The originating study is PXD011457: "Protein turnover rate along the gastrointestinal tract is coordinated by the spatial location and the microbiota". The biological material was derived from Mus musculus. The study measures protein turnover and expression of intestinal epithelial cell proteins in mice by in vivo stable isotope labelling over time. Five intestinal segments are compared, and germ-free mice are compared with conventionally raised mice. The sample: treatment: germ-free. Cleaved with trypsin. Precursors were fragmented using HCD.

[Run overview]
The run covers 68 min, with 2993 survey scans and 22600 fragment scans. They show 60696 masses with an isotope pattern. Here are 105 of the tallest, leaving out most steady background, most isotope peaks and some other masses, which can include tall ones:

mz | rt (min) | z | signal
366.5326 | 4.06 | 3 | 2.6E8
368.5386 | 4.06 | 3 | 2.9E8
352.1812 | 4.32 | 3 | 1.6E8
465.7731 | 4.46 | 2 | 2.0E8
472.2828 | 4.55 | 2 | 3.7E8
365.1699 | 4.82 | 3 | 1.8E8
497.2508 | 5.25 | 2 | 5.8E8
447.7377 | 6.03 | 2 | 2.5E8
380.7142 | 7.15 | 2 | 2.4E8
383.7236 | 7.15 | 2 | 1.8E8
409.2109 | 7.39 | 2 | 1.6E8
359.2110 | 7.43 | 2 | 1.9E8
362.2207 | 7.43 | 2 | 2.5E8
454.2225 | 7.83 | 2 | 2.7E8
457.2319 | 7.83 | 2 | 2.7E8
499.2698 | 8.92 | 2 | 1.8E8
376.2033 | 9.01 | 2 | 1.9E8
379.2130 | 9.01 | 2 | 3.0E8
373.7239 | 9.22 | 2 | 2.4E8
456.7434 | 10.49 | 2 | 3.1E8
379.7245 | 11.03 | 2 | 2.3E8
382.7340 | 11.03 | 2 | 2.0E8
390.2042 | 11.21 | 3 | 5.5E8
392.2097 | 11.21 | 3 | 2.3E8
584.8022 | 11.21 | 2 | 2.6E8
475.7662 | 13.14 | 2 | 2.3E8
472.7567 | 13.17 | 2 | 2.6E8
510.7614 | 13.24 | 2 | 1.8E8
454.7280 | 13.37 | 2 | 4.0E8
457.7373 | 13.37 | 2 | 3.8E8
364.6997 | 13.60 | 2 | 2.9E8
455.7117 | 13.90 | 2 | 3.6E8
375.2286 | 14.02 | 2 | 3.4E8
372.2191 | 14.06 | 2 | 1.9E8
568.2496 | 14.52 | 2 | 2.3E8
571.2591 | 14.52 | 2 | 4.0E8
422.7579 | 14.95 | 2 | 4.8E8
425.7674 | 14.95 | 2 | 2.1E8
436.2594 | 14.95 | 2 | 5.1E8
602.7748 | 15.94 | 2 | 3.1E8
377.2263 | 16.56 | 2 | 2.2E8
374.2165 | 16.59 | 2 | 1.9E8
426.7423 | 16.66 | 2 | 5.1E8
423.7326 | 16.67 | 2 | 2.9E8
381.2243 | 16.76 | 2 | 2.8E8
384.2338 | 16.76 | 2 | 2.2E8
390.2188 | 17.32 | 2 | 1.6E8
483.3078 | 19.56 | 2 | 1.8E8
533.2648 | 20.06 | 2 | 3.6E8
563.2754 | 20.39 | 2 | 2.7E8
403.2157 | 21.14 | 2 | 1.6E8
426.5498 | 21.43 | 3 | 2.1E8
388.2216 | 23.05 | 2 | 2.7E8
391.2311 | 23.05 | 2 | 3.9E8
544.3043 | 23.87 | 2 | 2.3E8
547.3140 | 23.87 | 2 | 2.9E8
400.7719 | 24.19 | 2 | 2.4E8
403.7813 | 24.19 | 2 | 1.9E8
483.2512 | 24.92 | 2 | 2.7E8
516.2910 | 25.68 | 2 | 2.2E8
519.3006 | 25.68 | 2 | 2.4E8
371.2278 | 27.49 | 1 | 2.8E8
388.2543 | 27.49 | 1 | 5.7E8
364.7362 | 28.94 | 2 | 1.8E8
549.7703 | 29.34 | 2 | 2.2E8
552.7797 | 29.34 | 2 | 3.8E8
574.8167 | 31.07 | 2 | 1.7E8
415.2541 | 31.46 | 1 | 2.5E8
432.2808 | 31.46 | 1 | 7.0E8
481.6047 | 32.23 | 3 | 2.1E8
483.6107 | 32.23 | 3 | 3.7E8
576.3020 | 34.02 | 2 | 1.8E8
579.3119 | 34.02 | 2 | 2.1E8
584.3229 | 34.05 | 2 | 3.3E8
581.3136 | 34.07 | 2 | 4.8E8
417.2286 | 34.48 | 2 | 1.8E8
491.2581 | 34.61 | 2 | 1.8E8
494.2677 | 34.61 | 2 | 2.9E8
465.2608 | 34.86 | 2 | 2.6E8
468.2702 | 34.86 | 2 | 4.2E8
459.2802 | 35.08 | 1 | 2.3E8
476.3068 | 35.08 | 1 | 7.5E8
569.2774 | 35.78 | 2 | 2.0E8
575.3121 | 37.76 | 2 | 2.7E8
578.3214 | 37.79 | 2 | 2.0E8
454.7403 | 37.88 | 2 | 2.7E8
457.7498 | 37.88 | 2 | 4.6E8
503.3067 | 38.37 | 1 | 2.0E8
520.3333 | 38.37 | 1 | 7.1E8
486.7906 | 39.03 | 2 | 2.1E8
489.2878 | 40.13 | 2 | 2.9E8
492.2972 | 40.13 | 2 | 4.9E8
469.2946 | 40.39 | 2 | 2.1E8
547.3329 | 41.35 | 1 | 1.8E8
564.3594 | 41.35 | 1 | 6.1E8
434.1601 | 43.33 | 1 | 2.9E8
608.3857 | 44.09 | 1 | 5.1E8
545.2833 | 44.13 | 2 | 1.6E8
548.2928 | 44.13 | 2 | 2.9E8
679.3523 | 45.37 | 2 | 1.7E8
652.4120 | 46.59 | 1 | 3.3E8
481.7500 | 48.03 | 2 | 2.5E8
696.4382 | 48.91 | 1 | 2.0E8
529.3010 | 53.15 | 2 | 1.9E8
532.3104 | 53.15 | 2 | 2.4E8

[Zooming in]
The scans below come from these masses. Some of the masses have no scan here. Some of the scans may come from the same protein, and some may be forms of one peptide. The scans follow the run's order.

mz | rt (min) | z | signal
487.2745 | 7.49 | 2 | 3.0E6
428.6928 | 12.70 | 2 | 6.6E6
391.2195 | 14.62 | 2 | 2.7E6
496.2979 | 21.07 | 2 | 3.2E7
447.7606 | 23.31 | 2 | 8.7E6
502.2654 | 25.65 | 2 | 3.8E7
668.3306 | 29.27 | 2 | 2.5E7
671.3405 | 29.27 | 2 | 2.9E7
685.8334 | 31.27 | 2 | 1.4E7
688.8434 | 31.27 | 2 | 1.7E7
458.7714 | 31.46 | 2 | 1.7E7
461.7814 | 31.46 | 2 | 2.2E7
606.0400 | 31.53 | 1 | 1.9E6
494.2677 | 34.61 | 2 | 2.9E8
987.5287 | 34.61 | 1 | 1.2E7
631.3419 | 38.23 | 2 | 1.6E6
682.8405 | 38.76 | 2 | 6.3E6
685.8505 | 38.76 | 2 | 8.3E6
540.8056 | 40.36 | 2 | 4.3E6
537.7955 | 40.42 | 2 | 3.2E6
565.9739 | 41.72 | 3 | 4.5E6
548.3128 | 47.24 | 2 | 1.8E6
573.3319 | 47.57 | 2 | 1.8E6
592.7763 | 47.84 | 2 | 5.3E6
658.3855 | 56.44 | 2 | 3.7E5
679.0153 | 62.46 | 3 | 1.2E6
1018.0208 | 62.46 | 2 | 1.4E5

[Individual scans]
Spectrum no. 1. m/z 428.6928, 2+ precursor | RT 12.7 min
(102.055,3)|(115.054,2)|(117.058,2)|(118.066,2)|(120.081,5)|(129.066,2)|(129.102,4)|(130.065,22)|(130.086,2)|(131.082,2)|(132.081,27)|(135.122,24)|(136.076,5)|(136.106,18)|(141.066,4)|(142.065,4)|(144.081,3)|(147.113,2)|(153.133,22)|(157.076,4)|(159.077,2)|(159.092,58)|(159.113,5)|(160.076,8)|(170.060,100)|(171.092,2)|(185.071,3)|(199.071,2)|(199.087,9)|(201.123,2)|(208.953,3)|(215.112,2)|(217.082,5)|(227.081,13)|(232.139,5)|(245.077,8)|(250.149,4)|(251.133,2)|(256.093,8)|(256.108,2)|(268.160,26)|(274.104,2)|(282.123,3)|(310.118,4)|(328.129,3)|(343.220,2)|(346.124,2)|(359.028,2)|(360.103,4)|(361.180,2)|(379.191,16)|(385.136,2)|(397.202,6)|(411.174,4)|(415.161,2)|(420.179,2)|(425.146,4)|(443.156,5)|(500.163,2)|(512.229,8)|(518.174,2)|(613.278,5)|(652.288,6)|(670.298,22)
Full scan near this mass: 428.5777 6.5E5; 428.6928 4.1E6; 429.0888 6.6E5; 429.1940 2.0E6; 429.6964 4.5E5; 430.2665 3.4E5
Ranking:
1. WGTDEDK(+6)	near certain, 99%
Protein: Annexin A3 (Anxa3, O35639)
Interpreted peaks: 102.055 imm(E); 135.122 y1-H2O; 136.106 y1-NH3; 153.133 y1; 159.092 imm(W); 250.149 y2-H2O; 251.133 y2-NH3; 256.093 GTD-H2O internal; 268.160 y2; 274.104 GTD internal; 346.124 TDE internal; 360.103 DED internal; 379.191 y3-H2O; 397.202 y3; 420.179 parent-NH3++; 512.229 y4; 613.278 y5; 652.288 y6-H2O; 670.298 y6

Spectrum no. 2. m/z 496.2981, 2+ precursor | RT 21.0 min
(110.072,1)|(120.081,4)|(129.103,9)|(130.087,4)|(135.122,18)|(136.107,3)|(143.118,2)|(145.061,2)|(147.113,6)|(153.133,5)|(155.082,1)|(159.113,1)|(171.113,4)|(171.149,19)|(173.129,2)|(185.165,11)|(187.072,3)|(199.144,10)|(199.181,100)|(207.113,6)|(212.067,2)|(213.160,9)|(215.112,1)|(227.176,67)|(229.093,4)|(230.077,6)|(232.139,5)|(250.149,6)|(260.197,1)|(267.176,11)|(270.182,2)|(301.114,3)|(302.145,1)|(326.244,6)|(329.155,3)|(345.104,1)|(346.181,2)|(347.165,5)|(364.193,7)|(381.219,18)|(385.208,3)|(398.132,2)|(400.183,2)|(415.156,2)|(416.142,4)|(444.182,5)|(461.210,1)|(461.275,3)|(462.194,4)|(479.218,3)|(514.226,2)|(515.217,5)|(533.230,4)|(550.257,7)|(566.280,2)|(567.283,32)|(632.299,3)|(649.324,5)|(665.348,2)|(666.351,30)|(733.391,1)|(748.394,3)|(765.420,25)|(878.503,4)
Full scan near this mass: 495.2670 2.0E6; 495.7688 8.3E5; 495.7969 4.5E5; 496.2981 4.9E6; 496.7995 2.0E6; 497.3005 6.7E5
Ranking:
1. ILVVADNNK(+6)	near certain, 99%
Protein: Plastin-1 (Pls1, Q3V0K9)
Interpreted peaks: 135.122 y1-H2O; 136.107 y1-NH3; 143.118 VA-CO internal; 153.133 y1; 171.113 VA internal; 171.149 VV-CO internal; 185.165 LV-CO internal; 187.072 AD internal; 199.144 VV internal; 199.181 a2; 213.160 LV internal; 227.176 b2; 229.093 NN internal; 230.077 DN internal; 250.149 y2-NH3; 267.176 y2; 270.182 VVA internal; 301.114 ADN internal; 326.244 b3; 364.193 y3-NH3; 381.219 y3; 385.208 VVAD internal; 400.183 VADN internal; 415.156 ADNN internal; 479.218 y4-NH3; 550.257 y5-NH3; 567.283 y5; 649.324 y6-NH3; 666.351 y6; 748.394 y7-NH3; 765.420 y7; 878.503 y8

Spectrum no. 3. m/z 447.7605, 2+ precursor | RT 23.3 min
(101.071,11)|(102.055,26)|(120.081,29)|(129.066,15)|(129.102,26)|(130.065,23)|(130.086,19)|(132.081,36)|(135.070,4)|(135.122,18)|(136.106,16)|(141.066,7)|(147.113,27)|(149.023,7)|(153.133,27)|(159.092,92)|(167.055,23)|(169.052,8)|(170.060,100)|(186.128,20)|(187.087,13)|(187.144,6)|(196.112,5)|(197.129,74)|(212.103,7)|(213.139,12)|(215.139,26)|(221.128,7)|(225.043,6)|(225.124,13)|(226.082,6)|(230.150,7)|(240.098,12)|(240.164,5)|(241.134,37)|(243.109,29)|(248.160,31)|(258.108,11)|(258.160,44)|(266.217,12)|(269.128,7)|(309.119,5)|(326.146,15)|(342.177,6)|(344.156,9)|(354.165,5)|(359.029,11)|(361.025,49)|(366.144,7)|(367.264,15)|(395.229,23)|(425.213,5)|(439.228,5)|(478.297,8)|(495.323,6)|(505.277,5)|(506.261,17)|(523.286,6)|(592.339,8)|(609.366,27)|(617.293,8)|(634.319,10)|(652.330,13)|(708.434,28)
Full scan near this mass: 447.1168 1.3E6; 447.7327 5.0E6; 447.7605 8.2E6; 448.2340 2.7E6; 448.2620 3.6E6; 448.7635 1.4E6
Ranking:
1. WVNQTLK(+6)	near certain, 99%
Protein: Plastin-1 (Pls1, Q3V0K9)
Interpreted peaks: 101.071 imm(Q); 135.122 y1-H2O; 136.106 y1-NH3; 153.133 y1; 159.092 imm(W); 258.160 a2; 266.217 y2; 326.146 NQT-H2O internal; 342.177 VNQ internal; 344.156 NQT internal; 367.264 y3; 478.297 y4-NH3; 495.323 y4; 592.339 y5-NH3; 609.366 y5; 708.434 y6

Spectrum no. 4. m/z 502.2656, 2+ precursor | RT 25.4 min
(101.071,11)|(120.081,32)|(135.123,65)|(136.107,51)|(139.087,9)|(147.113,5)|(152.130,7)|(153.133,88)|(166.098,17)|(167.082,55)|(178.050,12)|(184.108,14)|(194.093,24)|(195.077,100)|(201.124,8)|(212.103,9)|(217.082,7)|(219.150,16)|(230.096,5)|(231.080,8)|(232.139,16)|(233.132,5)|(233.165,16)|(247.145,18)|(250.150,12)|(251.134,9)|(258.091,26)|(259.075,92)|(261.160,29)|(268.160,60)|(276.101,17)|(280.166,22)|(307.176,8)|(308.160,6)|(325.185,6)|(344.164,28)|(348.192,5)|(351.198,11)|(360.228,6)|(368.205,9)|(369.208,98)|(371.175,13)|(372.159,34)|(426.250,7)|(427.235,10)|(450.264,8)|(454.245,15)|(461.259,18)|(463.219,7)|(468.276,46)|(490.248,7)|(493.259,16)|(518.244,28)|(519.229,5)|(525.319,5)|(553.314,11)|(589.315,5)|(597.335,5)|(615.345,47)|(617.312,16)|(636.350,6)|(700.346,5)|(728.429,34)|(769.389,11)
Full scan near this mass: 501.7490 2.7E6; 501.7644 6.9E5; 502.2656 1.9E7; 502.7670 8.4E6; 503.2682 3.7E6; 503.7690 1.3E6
Ranking:
1. QM(ox)IFVTDK(+6)	near certain, 99%
Protein: Zymogen granule membrane protein 16 (Zg16, Q8K0C5)
Interpreted peaks: 101.071 a1; 120.081 imm(F); 135.123 y1-H2O; 136.107 y1-NH3; 153.133 y1; 201.124 VT internal; 212.103 b2-CH4SO; 217.082 TD internal; 219.150 FV-CO internal; 233.165 IF-CO internal; 247.145 FV internal; 250.150 y2-H2O; 251.134 y2-NH3; 258.091 b2-H2O; 259.075 b2-NH3; 261.160 IF internal; 268.160 y2; 276.101 b2; 325.185 b3-CH4SO; 348.192 FVT internal; 351.198 y3-H2O; 360.228 IFV internal; 369.208 y3; 371.175 b3-H2O; 372.159 b3-NH3; 450.264 y4-H2O; 463.219 FVTD internal; 468.276 y4; 493.259 parent-H2O++; 518.244 b4-H2O; 519.229 b4-NH3; 597.335 y5-H2O; 615.345 y5; 617.312 b5-H2O; 728.429 y6

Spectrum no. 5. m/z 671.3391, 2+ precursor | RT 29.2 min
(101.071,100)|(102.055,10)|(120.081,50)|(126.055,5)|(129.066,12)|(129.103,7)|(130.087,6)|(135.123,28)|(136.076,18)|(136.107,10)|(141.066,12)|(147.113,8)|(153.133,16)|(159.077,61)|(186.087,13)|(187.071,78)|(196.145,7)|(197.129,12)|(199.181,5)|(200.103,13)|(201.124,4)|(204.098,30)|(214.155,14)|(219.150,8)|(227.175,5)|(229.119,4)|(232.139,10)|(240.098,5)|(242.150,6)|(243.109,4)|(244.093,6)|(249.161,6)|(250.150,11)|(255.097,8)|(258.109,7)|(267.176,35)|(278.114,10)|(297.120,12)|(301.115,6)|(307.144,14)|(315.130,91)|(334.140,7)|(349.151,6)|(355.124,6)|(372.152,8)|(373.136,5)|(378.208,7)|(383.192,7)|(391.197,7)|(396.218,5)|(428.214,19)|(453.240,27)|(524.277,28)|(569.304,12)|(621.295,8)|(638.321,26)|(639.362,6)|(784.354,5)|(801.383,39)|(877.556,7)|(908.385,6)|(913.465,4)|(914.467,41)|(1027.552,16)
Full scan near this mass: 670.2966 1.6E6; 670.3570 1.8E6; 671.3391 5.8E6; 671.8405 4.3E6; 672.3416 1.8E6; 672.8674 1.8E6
Ranking:
1. DAQILYNAGENK(+6)	near certain, 99%
Protein: Annexin A3 (Anxa3, O35639)
Interpreted peaks: 101.071 imm(Q); 102.055 imm(E); 129.066 AG internal; 135.123 y1-H2O; 136.076 imm(Y); 136.107 y1-NH3; 153.133 y1; 159.077 a2; 186.087 NA internal; 187.071 b2; 199.181 IL-CO internal; 200.103 AQ internal; 214.155 QI-CO internal; 227.175 IL internal; 240.098 AGE-H2O internal; 242.150 QI internal; 243.109 NAG internal; 244.093 EN internal; 250.150 y2-NH3; 258.109 AGE internal; 267.176 y2; 278.114 YN internal; 297.120 b3-H2O; 301.115 GEN internal; 315.130 b3; 349.151 YNA internal; 372.152 NAGE internal; 378.208 y3-H2O; 391.197 LYN internal; 396.218 y3; 428.214 b4; 453.240 y4; 524.277 y5; 569.304 y10-H2O++; 621.295 y6-NH3; 638.321 y6; 784.354 y7-NH3; 801.383 y7; 914.467 y8; 1027.552 y9

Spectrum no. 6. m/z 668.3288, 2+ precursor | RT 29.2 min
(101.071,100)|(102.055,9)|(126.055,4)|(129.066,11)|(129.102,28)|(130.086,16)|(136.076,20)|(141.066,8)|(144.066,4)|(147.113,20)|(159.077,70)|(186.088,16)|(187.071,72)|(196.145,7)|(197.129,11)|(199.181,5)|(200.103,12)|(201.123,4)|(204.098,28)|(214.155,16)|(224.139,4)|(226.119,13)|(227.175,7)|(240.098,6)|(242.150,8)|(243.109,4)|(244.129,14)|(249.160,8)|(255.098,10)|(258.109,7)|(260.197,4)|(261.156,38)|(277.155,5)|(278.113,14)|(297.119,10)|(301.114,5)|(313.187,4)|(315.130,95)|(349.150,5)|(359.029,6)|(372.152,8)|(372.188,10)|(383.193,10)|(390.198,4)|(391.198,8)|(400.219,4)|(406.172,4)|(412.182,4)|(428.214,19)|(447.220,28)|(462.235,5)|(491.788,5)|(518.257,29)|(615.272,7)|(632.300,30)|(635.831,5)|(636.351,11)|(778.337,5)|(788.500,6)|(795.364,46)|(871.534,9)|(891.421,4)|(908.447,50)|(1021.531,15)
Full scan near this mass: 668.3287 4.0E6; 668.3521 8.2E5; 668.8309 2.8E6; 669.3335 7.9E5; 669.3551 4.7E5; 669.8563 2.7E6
Relative to scan 5, the neutral mass is about 6.02 Da lighter. Shared peaks include scan 5's b2, b3 and b4. Shifted by that mass: that scan's y1 to 147.113, y2 to 261.156, y3 to 390.198, y4 to 447.220, y5 to 518.257.
Ranking:
1. DAQILYNAGENK	near certain, 99%
Protein: Annexin A3 (Anxa3, O35639)
Interpreted peaks: 101.071 imm(Q); 102.055 imm(E); 129.066 AG internal; 129.102 y1-H2O; 130.086 y1-NH3; 136.076 imm(Y); 147.113 y1; 159.077 a2; 186.088 NA internal; 187.071 b2; 199.181 IL-CO internal; 200.103 AQ internal; 214.155 QI-CO internal; 227.175 IL internal; 240.098 AGE-H2O internal; 242.150 QI internal; 243.109 NAG internal; 244.129 y2-NH3; 249.160 LY-CO internal; 258.109 AGE internal; 261.156 y2; 277.155 LY internal; 278.113 YN internal; 297.119 b3-H2O; 301.114 GEN internal; 313.187 AQI internal; 315.130 b3; 349.150 YNA internal; 372.152 NAGE internal; 372.188 y3-H2O; 390.198 y3; 391.198 LYN internal; 400.219 a4; 406.172 YNAG internal; 428.214 b4; 447.220 y4; 462.235 LYNA internal; 518.257 y5; 615.272 y6-NH3; 632.300 y6; 778.337 y7-NH3; 795.364 y7; 891.421 y8-NH3; 908.447 y8; 1021.531 y9

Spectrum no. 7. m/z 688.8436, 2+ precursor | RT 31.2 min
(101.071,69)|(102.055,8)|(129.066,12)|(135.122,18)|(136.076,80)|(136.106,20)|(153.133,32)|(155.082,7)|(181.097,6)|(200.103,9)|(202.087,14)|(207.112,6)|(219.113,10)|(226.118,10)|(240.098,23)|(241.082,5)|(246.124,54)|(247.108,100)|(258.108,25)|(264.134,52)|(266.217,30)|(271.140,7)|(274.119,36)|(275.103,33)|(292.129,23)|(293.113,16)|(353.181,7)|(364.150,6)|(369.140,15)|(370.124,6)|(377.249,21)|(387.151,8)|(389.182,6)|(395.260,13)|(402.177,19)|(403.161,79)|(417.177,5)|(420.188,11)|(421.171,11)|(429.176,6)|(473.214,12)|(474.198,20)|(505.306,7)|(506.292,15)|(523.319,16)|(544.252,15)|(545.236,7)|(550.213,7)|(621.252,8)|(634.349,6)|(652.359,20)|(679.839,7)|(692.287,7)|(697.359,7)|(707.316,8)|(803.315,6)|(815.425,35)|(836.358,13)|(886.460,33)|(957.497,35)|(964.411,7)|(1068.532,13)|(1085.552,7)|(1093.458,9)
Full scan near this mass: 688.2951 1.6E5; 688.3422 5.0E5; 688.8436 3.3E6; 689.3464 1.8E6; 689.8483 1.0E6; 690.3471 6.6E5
Ranking:
1. QYQAAYEQELK(+6)	near certain, 99%
Protein: Annexin A3 (Anxa3, O35639)
Interpreted peaks: 101.071 a1; 102.055 imm(E); 135.122 y1-H2O; 136.076 imm(Y); 136.106 y1-NH3; 153.133 y1; 200.103 QA internal; 240.098 EQ-H2O internal; 258.108 EQ internal; 264.134 a2; 266.217 y2; 271.140 QAA internal; 274.119 b2-H2O; 275.103 b2-NH3; 292.129 b2; 293.113 YE internal; 364.150 AYE internal; 369.140 EQE-H2O internal; 377.249 y3-H2O; 387.151 EQE internal; 395.260 y3; 402.177 b3-H2O; 403.161 b3-NH3; 420.188 b3; 421.171 YEQ internal; 473.214 b4-H2O; 474.198 b4-NH3; 505.306 y4-H2O; 506.292 y4-NH3; 523.319 y4; 544.252 b5-H2O; 545.236 b5-NH3; 550.213 YEQE internal; 634.349 y5-H2O; 652.359 y5; 679.839 parent-H2O++; 707.316 b6-H2O; 815.425 y6; 836.358 b7-H2O; 886.460 y7; 957.497 y8; 964.411 b8-H2O; 1068.532 y9-NH3; 1085.552 y9; 1093.458 b9-H2O

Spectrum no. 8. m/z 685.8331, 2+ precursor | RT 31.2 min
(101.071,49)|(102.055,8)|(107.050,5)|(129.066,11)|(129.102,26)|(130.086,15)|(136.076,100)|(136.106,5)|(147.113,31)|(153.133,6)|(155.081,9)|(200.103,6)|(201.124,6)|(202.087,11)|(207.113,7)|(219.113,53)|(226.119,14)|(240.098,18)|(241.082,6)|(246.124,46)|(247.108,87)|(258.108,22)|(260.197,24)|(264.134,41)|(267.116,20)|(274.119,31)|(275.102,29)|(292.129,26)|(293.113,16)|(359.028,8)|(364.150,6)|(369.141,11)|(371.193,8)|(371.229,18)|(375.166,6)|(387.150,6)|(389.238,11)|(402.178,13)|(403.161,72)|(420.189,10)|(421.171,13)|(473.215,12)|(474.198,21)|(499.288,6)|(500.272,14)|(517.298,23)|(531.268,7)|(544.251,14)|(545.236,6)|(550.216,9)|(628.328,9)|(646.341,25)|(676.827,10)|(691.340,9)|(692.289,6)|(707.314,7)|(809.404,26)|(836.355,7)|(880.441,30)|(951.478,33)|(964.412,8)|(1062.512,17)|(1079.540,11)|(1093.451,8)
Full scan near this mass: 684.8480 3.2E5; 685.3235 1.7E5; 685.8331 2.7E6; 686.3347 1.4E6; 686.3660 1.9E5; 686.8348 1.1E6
Relative to scan 7, the neutral mass is about 6.02 Da lighter. Shared peaks include scan 7's b2 and b3. Shifted by that mass: that scan's y1 to 147.113, y2 to 260.197, y3 to 389.238, y4 to 517.298, y5 to 646.341.
Ranking:
1. QYQAAYEQELK	near certain, 99%
Protein: Annexin A3 (Anxa3, O35639)
Interpreted peaks: 101.071 a1; 102.055 imm(E); 129.102 y1-H2O; 130.086 y1-NH3; 136.076 imm(Y); 147.113 y1; 200.103 QA internal; 240.098 EQ-H2O internal; 258.108 EQ internal; 260.197 y2; 264.134 a2; 274.119 b2-H2O; 275.102 b2-NH3; 292.129 b2; 293.113 YE internal; 364.150 AYE internal; 369.141 EQE-H2O internal; 371.193 QEL internal; 371.229 y3-H2O; 387.150 EQE internal; 389.238 y3; 402.178 b3-H2O; 403.161 b3-NH3; 420.189 b3; 421.171 YEQ internal; 473.215 b4-H2O; 474.198 b4-NH3; 499.288 y4-H2O; 500.272 y4-NH3; 517.298 y4; 531.268 y9-H2O++; 544.251 b5-H2O; 545.236 b5-NH3; 550.216 YEQE internal; 628.328 y5-H2O; 646.341 y5; 676.827 parent-H2O++; 707.314 b6-H2O; 809.404 y6; 836.355 b7-H2O; 880.441 y7; 951.478 y8; 964.412 b8-H2O; 1062.512 y9-NH3; 1079.540 y9; 1093.451 b9-H2O

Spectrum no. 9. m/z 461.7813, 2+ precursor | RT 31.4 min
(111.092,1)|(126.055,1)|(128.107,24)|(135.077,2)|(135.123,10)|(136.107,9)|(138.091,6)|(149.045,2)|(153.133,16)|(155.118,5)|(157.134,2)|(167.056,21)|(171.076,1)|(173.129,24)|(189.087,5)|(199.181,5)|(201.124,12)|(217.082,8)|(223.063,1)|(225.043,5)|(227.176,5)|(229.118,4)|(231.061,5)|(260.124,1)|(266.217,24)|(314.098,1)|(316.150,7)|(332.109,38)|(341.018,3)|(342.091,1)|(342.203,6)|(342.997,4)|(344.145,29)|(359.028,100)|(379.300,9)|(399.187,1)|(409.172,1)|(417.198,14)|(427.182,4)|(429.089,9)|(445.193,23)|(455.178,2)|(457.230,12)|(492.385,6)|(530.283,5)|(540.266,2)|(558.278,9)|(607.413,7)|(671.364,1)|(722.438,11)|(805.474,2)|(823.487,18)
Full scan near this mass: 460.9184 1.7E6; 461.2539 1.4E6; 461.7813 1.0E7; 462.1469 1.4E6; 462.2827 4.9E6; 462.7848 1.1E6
Ranking:
1. VTDDIIIK(+6)	near certain, 99%
Protein: Plastin-1 (Pls1, Q3V0K9)
Interpreted peaks: 135.123 y1-H2O; 136.107 y1-NH3; 153.133 y1; 173.129 a2; 201.124 b2; 266.217 y2; 314.098 TDD-H2O internal; 316.150 b3; 332.109 TDD internal; 342.203 DII internal; 344.145 DDI internal; 379.300 y3; 445.193 TDDI internal; 457.230 DDII internal; 492.385 y4; 607.413 y5; 722.438 y6; 805.474 y7-H2O; 823.487 y7

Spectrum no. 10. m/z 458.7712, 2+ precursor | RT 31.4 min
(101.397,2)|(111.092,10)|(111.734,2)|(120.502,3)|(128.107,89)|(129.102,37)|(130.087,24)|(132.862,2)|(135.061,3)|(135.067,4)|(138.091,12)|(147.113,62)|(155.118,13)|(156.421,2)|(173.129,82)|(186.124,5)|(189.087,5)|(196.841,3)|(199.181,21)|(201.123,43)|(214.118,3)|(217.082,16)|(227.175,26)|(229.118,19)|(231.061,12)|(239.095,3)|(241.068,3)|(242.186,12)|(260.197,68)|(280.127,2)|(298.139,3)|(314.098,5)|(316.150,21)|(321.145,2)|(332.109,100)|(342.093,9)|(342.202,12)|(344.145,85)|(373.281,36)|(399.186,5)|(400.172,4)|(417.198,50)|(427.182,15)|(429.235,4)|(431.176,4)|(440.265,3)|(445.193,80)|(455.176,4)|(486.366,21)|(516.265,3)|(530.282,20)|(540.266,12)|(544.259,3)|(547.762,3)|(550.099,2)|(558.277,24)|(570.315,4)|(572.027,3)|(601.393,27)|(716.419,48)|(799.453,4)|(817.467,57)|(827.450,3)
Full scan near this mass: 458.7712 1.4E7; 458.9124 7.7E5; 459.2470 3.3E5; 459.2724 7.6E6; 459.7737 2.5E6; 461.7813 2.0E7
Relative to scan 9, the neutral mass is about 6.02 Da lighter. The peaks in common include scan 9's b2 and b3. Moved by the same mass: that scan's y1 to 147.113, y2 to 260.197, y3 to 373.281, y4 to 486.366, y5 to 601.393.
Ranking:
1. VTDDIIIK	near certain, 99%
Protein: Plastin-1 (Pls1, Q3V0K9)
Interpreted peaks: 129.102 y1-H2O; 130.087 y1-NH3; 147.113 y1; 173.129 a2; 201.123 b2; 242.186 y2-H2O; 260.197 y2; 298.139 b3-H2O; 314.098 TDD-H2O internal; 316.150 b3; 332.109 TDD internal; 342.202 DII internal; 344.145 DDI internal; 373.281 y3; 431.176 b4; 445.193 TDDI internal; 486.366 y4; 516.265 a5; 544.259 b5; 601.393 y5; 716.419 y6; 799.453 y7-H2O; 817.467 y7

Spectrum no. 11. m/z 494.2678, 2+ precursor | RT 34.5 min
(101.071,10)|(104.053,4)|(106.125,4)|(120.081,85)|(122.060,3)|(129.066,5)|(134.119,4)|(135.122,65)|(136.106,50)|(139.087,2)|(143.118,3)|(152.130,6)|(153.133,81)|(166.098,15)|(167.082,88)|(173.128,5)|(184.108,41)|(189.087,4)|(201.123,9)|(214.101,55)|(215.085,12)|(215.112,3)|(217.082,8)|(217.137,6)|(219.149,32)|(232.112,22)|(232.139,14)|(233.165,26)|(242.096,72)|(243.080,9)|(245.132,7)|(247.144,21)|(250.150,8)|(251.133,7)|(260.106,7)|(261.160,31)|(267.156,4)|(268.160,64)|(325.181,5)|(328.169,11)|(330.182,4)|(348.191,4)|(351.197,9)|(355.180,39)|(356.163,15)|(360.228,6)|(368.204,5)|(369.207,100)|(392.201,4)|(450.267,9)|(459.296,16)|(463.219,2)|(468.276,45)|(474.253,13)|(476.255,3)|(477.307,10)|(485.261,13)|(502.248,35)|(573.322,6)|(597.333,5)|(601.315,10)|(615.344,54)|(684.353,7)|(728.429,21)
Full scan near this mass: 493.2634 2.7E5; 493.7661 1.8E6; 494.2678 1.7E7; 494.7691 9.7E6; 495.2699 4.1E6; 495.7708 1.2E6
Relative to scan 4, the neutral mass is about 16.00 Da lighter. Shared peaks include that scan's y1, y2, y3, y4, y5 and y6. Moved by the same mass: that scan's b2 to 260.106.
Ranking:
1. QMIFVTDK(+6)	near certain, 99%
Protein: Zymogen granule membrane protein 16 (Zg16, Q8K0C5)
Interpreted peaks: 101.071 a1; 104.053 imm(M); 120.081 imm(F); 135.122 y1-H2O; 136.106 y1-NH3; 153.133 y1; 173.128 VT-CO internal; 189.087 TD-CO internal; 201.123 VT internal; 217.082 TD internal; 217.137 MI-CO internal; 219.149 FV-CO internal; 232.112 a2; 233.165 IF-CO internal; 242.096 b2-H2O; 243.080 b2-NH3; 245.132 MI internal; 247.144 FV internal; 250.150 y2-H2O; 251.133 y2-NH3; 260.106 b2; 261.160 IF internal; 268.160 y2; 330.182 FVT-H2O internal; 348.191 FVT internal; 351.197 y3-H2O; 355.180 b3-H2O; 356.163 b3-NH3; 360.228 IFV internal; 369.207 y3; 392.201 MIF internal; 450.267 y4-H2O; 463.219 FVTD internal; 468.276 y4; 485.261 parent-H2O++; 502.248 b4-H2O; 597.333 y5-H2O; 601.315 b5-H2O; 615.344 y5; 728.429 y6

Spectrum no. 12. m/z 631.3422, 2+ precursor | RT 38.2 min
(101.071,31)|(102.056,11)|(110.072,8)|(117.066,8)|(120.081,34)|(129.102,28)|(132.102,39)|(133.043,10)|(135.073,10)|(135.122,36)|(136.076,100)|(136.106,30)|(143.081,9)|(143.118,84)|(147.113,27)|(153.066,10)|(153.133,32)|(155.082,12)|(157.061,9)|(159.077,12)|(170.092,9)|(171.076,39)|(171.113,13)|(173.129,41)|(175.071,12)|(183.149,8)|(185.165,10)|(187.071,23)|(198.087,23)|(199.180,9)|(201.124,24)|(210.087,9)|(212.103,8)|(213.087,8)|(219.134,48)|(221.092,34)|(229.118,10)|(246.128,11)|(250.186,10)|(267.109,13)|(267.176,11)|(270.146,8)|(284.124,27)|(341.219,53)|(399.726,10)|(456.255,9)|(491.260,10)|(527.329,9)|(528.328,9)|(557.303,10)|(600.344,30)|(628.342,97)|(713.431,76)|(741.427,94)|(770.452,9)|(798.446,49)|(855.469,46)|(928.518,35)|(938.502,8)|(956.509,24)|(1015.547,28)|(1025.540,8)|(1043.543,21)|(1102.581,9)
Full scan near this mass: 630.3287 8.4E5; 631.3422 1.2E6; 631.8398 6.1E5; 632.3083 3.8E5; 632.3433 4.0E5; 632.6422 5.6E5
Ranking:
1. REGITAIGGTSSI	near certain, 99%
Protein: Plastin-1 (Pls1, Q3V0K9)
Interpreted peaks: 102.056 imm(E); 132.102 y1; 201.124 y2-H2O; 219.134 y2; 399.726 b8++; 456.255 b4; 557.303 b5; 600.344 a6; 628.342 b6; 713.431 a7; 741.427 b7; 770.452 a8; 798.446 b8; 855.469 b9; 928.518 a10; 938.502 b10-H2O; 956.509 b10; 1015.547 a11; 1025.540 b11-H2O; 1043.543 b11

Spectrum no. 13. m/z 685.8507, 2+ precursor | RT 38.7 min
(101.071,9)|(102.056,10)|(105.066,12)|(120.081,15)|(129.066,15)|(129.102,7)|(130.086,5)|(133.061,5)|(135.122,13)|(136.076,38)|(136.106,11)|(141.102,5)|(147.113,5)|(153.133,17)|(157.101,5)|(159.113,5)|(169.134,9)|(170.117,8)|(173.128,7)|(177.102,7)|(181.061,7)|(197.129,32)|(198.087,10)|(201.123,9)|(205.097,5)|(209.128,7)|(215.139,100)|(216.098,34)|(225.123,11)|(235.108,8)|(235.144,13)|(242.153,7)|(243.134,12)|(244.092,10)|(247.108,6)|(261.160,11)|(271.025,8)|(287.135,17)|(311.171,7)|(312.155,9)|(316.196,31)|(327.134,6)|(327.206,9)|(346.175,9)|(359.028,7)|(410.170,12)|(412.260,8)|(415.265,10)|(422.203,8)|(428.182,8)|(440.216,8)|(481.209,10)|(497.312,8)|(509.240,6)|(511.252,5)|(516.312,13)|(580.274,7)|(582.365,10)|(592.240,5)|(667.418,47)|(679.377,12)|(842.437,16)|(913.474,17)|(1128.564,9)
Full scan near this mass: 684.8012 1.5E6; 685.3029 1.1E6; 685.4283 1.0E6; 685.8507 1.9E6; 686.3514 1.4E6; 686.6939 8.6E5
Ranking:
1. EISQAYYTVYK(+6)	near certain, 99%
Protein: Annexin A3 (Anxa3, O35639)
Interpreted peaks: 101.071 imm(Q); 102.056 a1; 135.122 y1-H2O; 136.076 imm(Y); 136.106 y1-NH3; 153.133 y1; 173.128 IS-CO internal; 198.087 SQ-H2O internal; 201.123 IS internal; 215.139 a2; 216.098 SQ internal; 225.123 b2-H2O; 235.108 AY internal; 243.134 b2; 287.135 SQA internal; 312.155 b3-H2O; 316.196 y2; 327.134 YY internal; 410.170 YYT-H2O internal; 415.265 y3; 428.182 YYT internal; 440.216 b4-H2O; 511.252 b5-H2O; 516.312 y4; 679.377 y5; 842.437 y6; 913.474 y7; 1128.564 y9

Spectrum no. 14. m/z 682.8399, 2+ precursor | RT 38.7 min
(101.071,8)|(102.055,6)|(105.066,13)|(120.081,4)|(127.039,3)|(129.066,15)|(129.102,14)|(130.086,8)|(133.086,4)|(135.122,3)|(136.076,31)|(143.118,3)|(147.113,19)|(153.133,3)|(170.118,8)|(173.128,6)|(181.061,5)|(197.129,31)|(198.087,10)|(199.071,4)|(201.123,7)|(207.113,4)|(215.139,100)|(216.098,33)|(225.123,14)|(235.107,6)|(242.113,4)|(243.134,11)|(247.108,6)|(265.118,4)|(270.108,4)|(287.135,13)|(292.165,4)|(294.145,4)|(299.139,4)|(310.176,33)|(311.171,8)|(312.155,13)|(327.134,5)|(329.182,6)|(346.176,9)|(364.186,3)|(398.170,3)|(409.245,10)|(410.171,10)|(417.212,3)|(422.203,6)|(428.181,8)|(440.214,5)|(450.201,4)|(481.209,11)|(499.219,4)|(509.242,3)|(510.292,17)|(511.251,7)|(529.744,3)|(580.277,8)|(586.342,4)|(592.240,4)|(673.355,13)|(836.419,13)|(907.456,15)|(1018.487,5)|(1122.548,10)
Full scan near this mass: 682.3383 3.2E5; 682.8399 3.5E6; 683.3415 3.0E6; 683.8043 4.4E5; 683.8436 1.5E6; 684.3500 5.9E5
Compared with scan 13, this peptide measures about 6.02 Da lighter. Shared peaks include scan 13's b2. Shifted by that mass: scan 13's y1 to 147.113, y2 to 310.176, y3 to 409.245, y4 to 510.292, y5 to 673.355.
Ranking:
1. EISQAYYTVYK	near certain, 99%
Protein: Annexin A3 (Anxa3, O35639)
Interpreted peaks: 101.071 imm(Q); 102.055 a1; 129.102 y1-H2O; 130.086 y1-NH3; 136.076 imm(Y); 147.113 y1; 173.128 IS-CO internal; 198.087 SQ-H2O internal; 201.123 IS internal; 207.113 AY-CO internal; 215.139 a2; 216.098 SQ internal; 225.123 b2-H2O; 235.107 AY internal; 243.134 b2; 247.108 YT-H2O internal; 265.118 YT internal; 287.135 SQA internal; 292.165 y2-H2O; 299.139 YY-CO internal; 310.176 y2; 311.171 ISQ-H2O internal; 312.155 b3-H2O; 327.134 YY internal; 329.182 ISQ internal; 346.176 YTV-H2O internal; 364.186 YTV internal; 398.170 AYY internal; 409.245 y3; 410.171 YYT-H2O internal; 428.181 YYT internal; 440.214 b4-H2O; 450.201 SQAY internal; 499.219 AYYT internal; 510.292 y4; 511.251 b5-H2O; 673.355 y5; 836.419 y6; 907.456 y7; 1018.487 y8-NH3; 1122.548 y9

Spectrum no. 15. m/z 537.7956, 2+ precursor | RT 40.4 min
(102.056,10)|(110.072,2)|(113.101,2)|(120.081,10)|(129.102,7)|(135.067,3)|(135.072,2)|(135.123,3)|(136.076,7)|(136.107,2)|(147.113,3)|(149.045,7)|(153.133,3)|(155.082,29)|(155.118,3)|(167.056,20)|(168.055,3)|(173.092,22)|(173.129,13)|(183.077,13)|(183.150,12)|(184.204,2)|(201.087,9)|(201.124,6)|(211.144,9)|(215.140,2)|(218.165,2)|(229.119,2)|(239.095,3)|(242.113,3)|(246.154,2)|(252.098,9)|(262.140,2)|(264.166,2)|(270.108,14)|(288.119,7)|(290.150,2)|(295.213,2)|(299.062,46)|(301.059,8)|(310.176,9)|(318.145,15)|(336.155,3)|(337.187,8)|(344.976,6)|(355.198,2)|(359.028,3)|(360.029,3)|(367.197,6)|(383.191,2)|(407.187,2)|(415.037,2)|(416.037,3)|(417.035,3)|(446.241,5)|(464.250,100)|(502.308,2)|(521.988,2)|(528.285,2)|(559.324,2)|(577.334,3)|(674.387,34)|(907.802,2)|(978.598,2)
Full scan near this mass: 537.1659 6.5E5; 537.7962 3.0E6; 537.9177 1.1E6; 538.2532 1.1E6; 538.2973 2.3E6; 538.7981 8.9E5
Ranking:
1. EASLPLPGYK	near certain, 99%
Protein: Plastin-1 (Pls1, Q3V0K9)
Interpreted peaks: 102.056 a1; 129.102 y1-H2O; 136.076 imm(Y); 147.113 y1; 155.082 PG internal; 173.092 a2; 173.129 SL-CO internal; 183.077 b2-H2O; 183.150 LP-CO internal; 201.087 b2; 201.124 SL internal; 211.144 LP internal; 270.108 b3-H2O; 288.119 b3; 310.176 y2; 318.145 PGY internal; 367.197 y3; 383.191 b4-H2O; 446.241 y4-H2O; 464.250 y4; 528.285 PLPGY internal; 577.334 y5; 674.387 y6

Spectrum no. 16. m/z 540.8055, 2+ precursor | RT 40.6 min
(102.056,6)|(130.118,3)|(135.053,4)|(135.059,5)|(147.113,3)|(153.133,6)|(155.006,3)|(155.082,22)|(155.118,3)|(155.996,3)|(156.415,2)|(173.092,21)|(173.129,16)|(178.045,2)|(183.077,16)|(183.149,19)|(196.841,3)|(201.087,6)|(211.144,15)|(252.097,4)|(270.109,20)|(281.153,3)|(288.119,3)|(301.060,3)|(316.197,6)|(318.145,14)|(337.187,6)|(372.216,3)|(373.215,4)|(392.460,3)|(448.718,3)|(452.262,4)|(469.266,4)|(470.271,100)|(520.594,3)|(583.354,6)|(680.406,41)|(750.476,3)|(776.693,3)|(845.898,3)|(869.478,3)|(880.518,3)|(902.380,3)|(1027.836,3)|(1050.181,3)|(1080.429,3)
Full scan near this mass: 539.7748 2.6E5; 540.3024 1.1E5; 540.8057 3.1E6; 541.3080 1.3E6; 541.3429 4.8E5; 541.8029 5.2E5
Compared with scan 15, this peptide measures about 6.02 Da heavier. Shared peaks include scan 15's b2 and b3. Shifted by that mass: scan 15's y1 to 153.133, y2 to 316.197, y3 to 373.215, y4 to 470.271, y5 to 583.354.
Ranking:
1. EASLPLPGYK(+6)	near certain, 99%
Protein: Plastin-1 (Pls1, Q3V0K9)
Interpreted peaks: 102.056 a1; 153.133 y1; 155.082 PG internal; 173.092 a2; 183.077 b2-H2O; 183.149 LP-CO internal; 201.087 b2; 211.144 LP internal; 270.109 b3-H2O; 288.119 b3; 316.197 y2; 318.145 PGY internal; 373.215 y3; 452.262 y4-H2O; 470.271 y4; 583.354 y5; 680.406 y6; 880.518 y8

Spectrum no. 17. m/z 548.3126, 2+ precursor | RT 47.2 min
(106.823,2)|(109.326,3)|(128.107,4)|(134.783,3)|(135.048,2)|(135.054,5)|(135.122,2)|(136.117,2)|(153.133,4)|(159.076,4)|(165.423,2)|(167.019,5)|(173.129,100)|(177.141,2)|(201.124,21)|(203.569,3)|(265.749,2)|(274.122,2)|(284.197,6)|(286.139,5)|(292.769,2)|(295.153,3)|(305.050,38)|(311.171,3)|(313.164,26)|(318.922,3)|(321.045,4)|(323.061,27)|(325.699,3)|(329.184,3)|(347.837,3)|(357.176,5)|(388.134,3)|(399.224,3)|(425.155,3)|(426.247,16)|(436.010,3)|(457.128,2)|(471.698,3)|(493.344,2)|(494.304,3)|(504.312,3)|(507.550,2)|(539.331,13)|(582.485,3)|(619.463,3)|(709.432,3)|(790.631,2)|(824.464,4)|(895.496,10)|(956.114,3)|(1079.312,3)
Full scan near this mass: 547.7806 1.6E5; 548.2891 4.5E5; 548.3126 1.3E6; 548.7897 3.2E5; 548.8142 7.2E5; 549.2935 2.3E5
Ranking:
1. SLADGILLC(cam)K(+6)	near certain, 99%
Protein: Plastin-1 (Pls1, Q3V0K9)
Interpreted peaks: 135.122 y1-H2O; 153.133 y1; 173.129 a2; 201.124 b2; 274.122 LC(cam) internal; 284.197 GIL internal; 286.139 DGI internal; 295.153 y2-H2O; 313.164 y2; 357.176 LADG internal; 399.224 DGIL internal; 426.247 y3; 539.331 y4; 709.432 y6; 824.464 y7; 895.496 y8

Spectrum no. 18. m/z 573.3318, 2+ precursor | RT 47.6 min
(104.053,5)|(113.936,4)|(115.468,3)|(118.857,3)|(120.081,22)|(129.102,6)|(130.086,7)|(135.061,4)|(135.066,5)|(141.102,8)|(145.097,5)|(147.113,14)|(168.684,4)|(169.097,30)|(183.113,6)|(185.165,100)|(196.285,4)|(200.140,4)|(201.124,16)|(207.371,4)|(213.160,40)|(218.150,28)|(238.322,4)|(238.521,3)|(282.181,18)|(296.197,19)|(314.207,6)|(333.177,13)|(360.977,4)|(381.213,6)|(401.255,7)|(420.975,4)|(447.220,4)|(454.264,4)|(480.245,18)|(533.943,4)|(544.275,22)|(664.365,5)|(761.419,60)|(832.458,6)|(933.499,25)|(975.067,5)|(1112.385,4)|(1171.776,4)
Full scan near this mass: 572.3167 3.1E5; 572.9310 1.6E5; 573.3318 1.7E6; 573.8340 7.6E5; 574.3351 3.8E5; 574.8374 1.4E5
Ranking:
1. LVTAPALFDAK	near certain, 99%
Protein: Annexin A3 (Anxa3, O35639)
Interpreted peaks: 120.081 imm(F); 129.102 y1-H2O; 130.086 y1-NH3; 141.102 AP-CO internal; 147.113 y1; 169.097 AP internal; 185.165 a2; 200.140 y2-H2O; 201.124 y2-NH3; 213.160 b2; 218.150 y2; 282.181 PAL internal; 296.197 b3-H2O; 314.207 b3; 333.177 y3; 381.213 y7++; 480.245 y4; 544.275 PALFD internal; 664.365 y6; 761.419 y7; 832.458 y8; 933.499 y9

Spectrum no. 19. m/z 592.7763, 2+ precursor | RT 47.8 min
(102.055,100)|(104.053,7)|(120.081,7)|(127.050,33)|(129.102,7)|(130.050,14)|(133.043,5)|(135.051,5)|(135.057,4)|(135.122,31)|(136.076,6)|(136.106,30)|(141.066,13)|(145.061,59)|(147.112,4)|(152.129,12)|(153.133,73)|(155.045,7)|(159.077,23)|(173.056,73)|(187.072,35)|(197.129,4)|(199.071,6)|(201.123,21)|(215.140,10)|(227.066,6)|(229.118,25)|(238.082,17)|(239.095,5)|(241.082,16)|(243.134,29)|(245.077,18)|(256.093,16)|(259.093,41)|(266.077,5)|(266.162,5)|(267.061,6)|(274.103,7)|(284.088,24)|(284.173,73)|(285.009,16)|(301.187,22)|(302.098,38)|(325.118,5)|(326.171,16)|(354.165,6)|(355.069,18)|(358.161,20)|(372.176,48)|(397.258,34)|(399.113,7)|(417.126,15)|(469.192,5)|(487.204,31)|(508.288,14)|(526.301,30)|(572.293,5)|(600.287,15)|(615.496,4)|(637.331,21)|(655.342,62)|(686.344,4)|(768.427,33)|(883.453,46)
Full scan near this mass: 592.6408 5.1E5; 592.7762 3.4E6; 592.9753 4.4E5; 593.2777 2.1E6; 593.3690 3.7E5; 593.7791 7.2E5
Ranking:
1. DGEDLEELMK(+6)	near certain, 99%
Protein: Plastin-1 (Pls1, Q3V0K9)
Interpreted peaks: 102.055 imm(E); 104.053 imm(M); 135.122 y1-H2O; 136.106 y1-NH3; 145.061 a2; 153.133 y1; 155.045 b2-H2O; 159.077 GE-CO internal; 173.056 b2; 187.072 GE internal; 201.123 DL-CO internal; 215.140 LE-CO internal; 227.066 ED-H2O internal; 229.118 DL internal; 241.082 EE-H2O internal; 243.134 LE internal; 245.077 ED internal; 259.093 EE internal; 266.162 y2-H2O; 274.103 a3; 284.088 b3-H2O; 284.173 y2; 302.098 b3; 354.165 LEE-H2O internal; 358.161 EDL internal; 372.176 LEE internal; 397.258 y3; 399.113 b4-H2O; 417.126 b4; 487.204 EDLE internal; 508.288 y4-H2O; 526.301 y4; 637.331 y5-H2O; 655.342 y5; 768.427 y6; 883.453 y7

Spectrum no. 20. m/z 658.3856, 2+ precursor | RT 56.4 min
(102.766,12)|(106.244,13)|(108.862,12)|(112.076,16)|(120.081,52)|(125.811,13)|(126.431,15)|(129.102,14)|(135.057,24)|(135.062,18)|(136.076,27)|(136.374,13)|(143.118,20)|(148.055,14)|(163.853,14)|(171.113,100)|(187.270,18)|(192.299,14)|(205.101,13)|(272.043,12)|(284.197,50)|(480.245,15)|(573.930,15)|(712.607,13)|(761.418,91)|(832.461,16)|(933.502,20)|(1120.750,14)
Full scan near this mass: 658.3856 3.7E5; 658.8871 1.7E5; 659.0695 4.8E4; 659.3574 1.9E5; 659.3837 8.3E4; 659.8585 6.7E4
Relative to scan 18, the neutral mass is about 170.11 Da heavier. Shared peaks include that scan's y4, y7, y8 and y9.
Ranking:
1. VALVTAPALFDAK	near certain, 99%
Protein: Annexin A3 (Anxa3, O35639)
Interpreted peaks: 120.081 imm(F); 129.102 y1-H2O; 143.118 a2; 171.113 b2; 284.197 b3; 480.245 y4; 761.418 y7; 832.461 y8; 933.502 y9

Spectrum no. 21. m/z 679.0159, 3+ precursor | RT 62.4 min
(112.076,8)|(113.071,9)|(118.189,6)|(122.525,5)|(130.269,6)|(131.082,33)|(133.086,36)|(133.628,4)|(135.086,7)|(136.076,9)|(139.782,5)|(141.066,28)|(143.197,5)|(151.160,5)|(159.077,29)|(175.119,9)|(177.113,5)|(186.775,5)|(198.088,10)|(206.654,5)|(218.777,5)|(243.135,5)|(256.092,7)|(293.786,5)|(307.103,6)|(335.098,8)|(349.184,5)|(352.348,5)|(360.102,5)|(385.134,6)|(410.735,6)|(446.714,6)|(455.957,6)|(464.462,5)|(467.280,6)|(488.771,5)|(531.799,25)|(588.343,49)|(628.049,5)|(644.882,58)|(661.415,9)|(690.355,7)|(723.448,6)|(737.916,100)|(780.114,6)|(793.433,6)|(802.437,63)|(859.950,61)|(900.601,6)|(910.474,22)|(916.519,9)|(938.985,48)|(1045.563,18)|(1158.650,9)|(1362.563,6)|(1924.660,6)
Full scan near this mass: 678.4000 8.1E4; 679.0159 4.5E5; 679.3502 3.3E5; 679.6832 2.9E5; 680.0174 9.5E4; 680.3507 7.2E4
Ranking:
1. GTGTDEDALIEILTTRSSR	near certain, 99%
Protein: Annexin A3 (Anxa3, O35639)
Interpreted peaks: 131.082 a2; 141.066 b2-H2O; 159.077 b2; 175.119 y1; 198.088 b3-H2O; 243.135 IE internal; 349.184 y3; 360.102 DED internal; 410.735 y7++; 467.280 y8++; 531.799 y9++; 588.343 y10++; 644.882 y11++; 690.355 y6-NH3; 737.916 y13++; 793.433 y14-H2O++; 802.437 y14++; 859.950 y15++; 910.474 y16++; 916.519 y8-NH3; 938.985 y17++; 1045.563 y9-NH3; 1158.650 y10-NH3

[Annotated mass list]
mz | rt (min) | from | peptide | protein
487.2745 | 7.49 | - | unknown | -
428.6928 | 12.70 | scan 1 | WGTDEDK(+6) | Anxa3
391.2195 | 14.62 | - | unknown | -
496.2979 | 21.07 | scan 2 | ILVVADNNK(+6) | Pls1
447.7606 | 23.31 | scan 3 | WVNQTLK(+6) | Pls1
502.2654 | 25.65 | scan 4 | QM(ox)IFVTDK(+6) | Zg16
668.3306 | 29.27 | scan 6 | DAQILYNAGENK | Anxa3
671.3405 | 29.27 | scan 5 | DAQILYNAGENK(+6) | Anxa3
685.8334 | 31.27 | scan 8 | QYQAAYEQELK | Anxa3
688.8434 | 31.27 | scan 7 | QYQAAYEQELK(+6) | Anxa3
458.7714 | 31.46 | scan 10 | VTDDIIIK | Pls1
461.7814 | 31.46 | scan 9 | VTDDIIIK(+6) | Pls1
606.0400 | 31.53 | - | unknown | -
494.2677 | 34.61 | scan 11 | QMIFVTDK(+6) | Zg16
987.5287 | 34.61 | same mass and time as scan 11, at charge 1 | QMIFVTDK(+6) | Zg16
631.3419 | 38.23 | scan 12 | REGITAIGGTSSI | Pls1
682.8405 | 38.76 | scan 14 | EISQAYYTVYK | Anxa3
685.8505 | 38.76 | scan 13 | EISQAYYTVYK(+6) | Anxa3
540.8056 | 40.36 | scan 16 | EASLPLPGYK(+6) | Pls1
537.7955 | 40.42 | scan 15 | EASLPLPGYK | Pls1
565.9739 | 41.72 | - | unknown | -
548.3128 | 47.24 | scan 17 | SLADGILLC(cam)K(+6) | Pls1
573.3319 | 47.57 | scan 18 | LVTAPALFDAK | Anxa3
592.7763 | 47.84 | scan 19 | DGEDLEELMK(+6) | Pls1
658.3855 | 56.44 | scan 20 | VALVTAPALFDAK | Anxa3
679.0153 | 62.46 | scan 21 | GTGTDEDALIEILTTRSSR | Anxa3
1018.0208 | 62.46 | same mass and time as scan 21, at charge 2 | GTGTDEDALIEILTTRSSR | Anxa3

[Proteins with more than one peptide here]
- Scans 1, 5, 6, 7, 8, 13, 14, 18, 20 and 21: 7 peptides of Annexin A3 (Anxa3, O35639). These scans cover residues 59-69, 85-97, 105-123, 127-137 and 178-196 of its 323 residues.
- Scans 2, 3, 9, 10, 12, 15, 16, 17 and 19: 7 peptides of Plastin-1 (Pls1, Q3V0K9). These scans cover residues 42-51, 59-67, 99-111, 158-167, 256-265 and 518-532 of its 630 residues.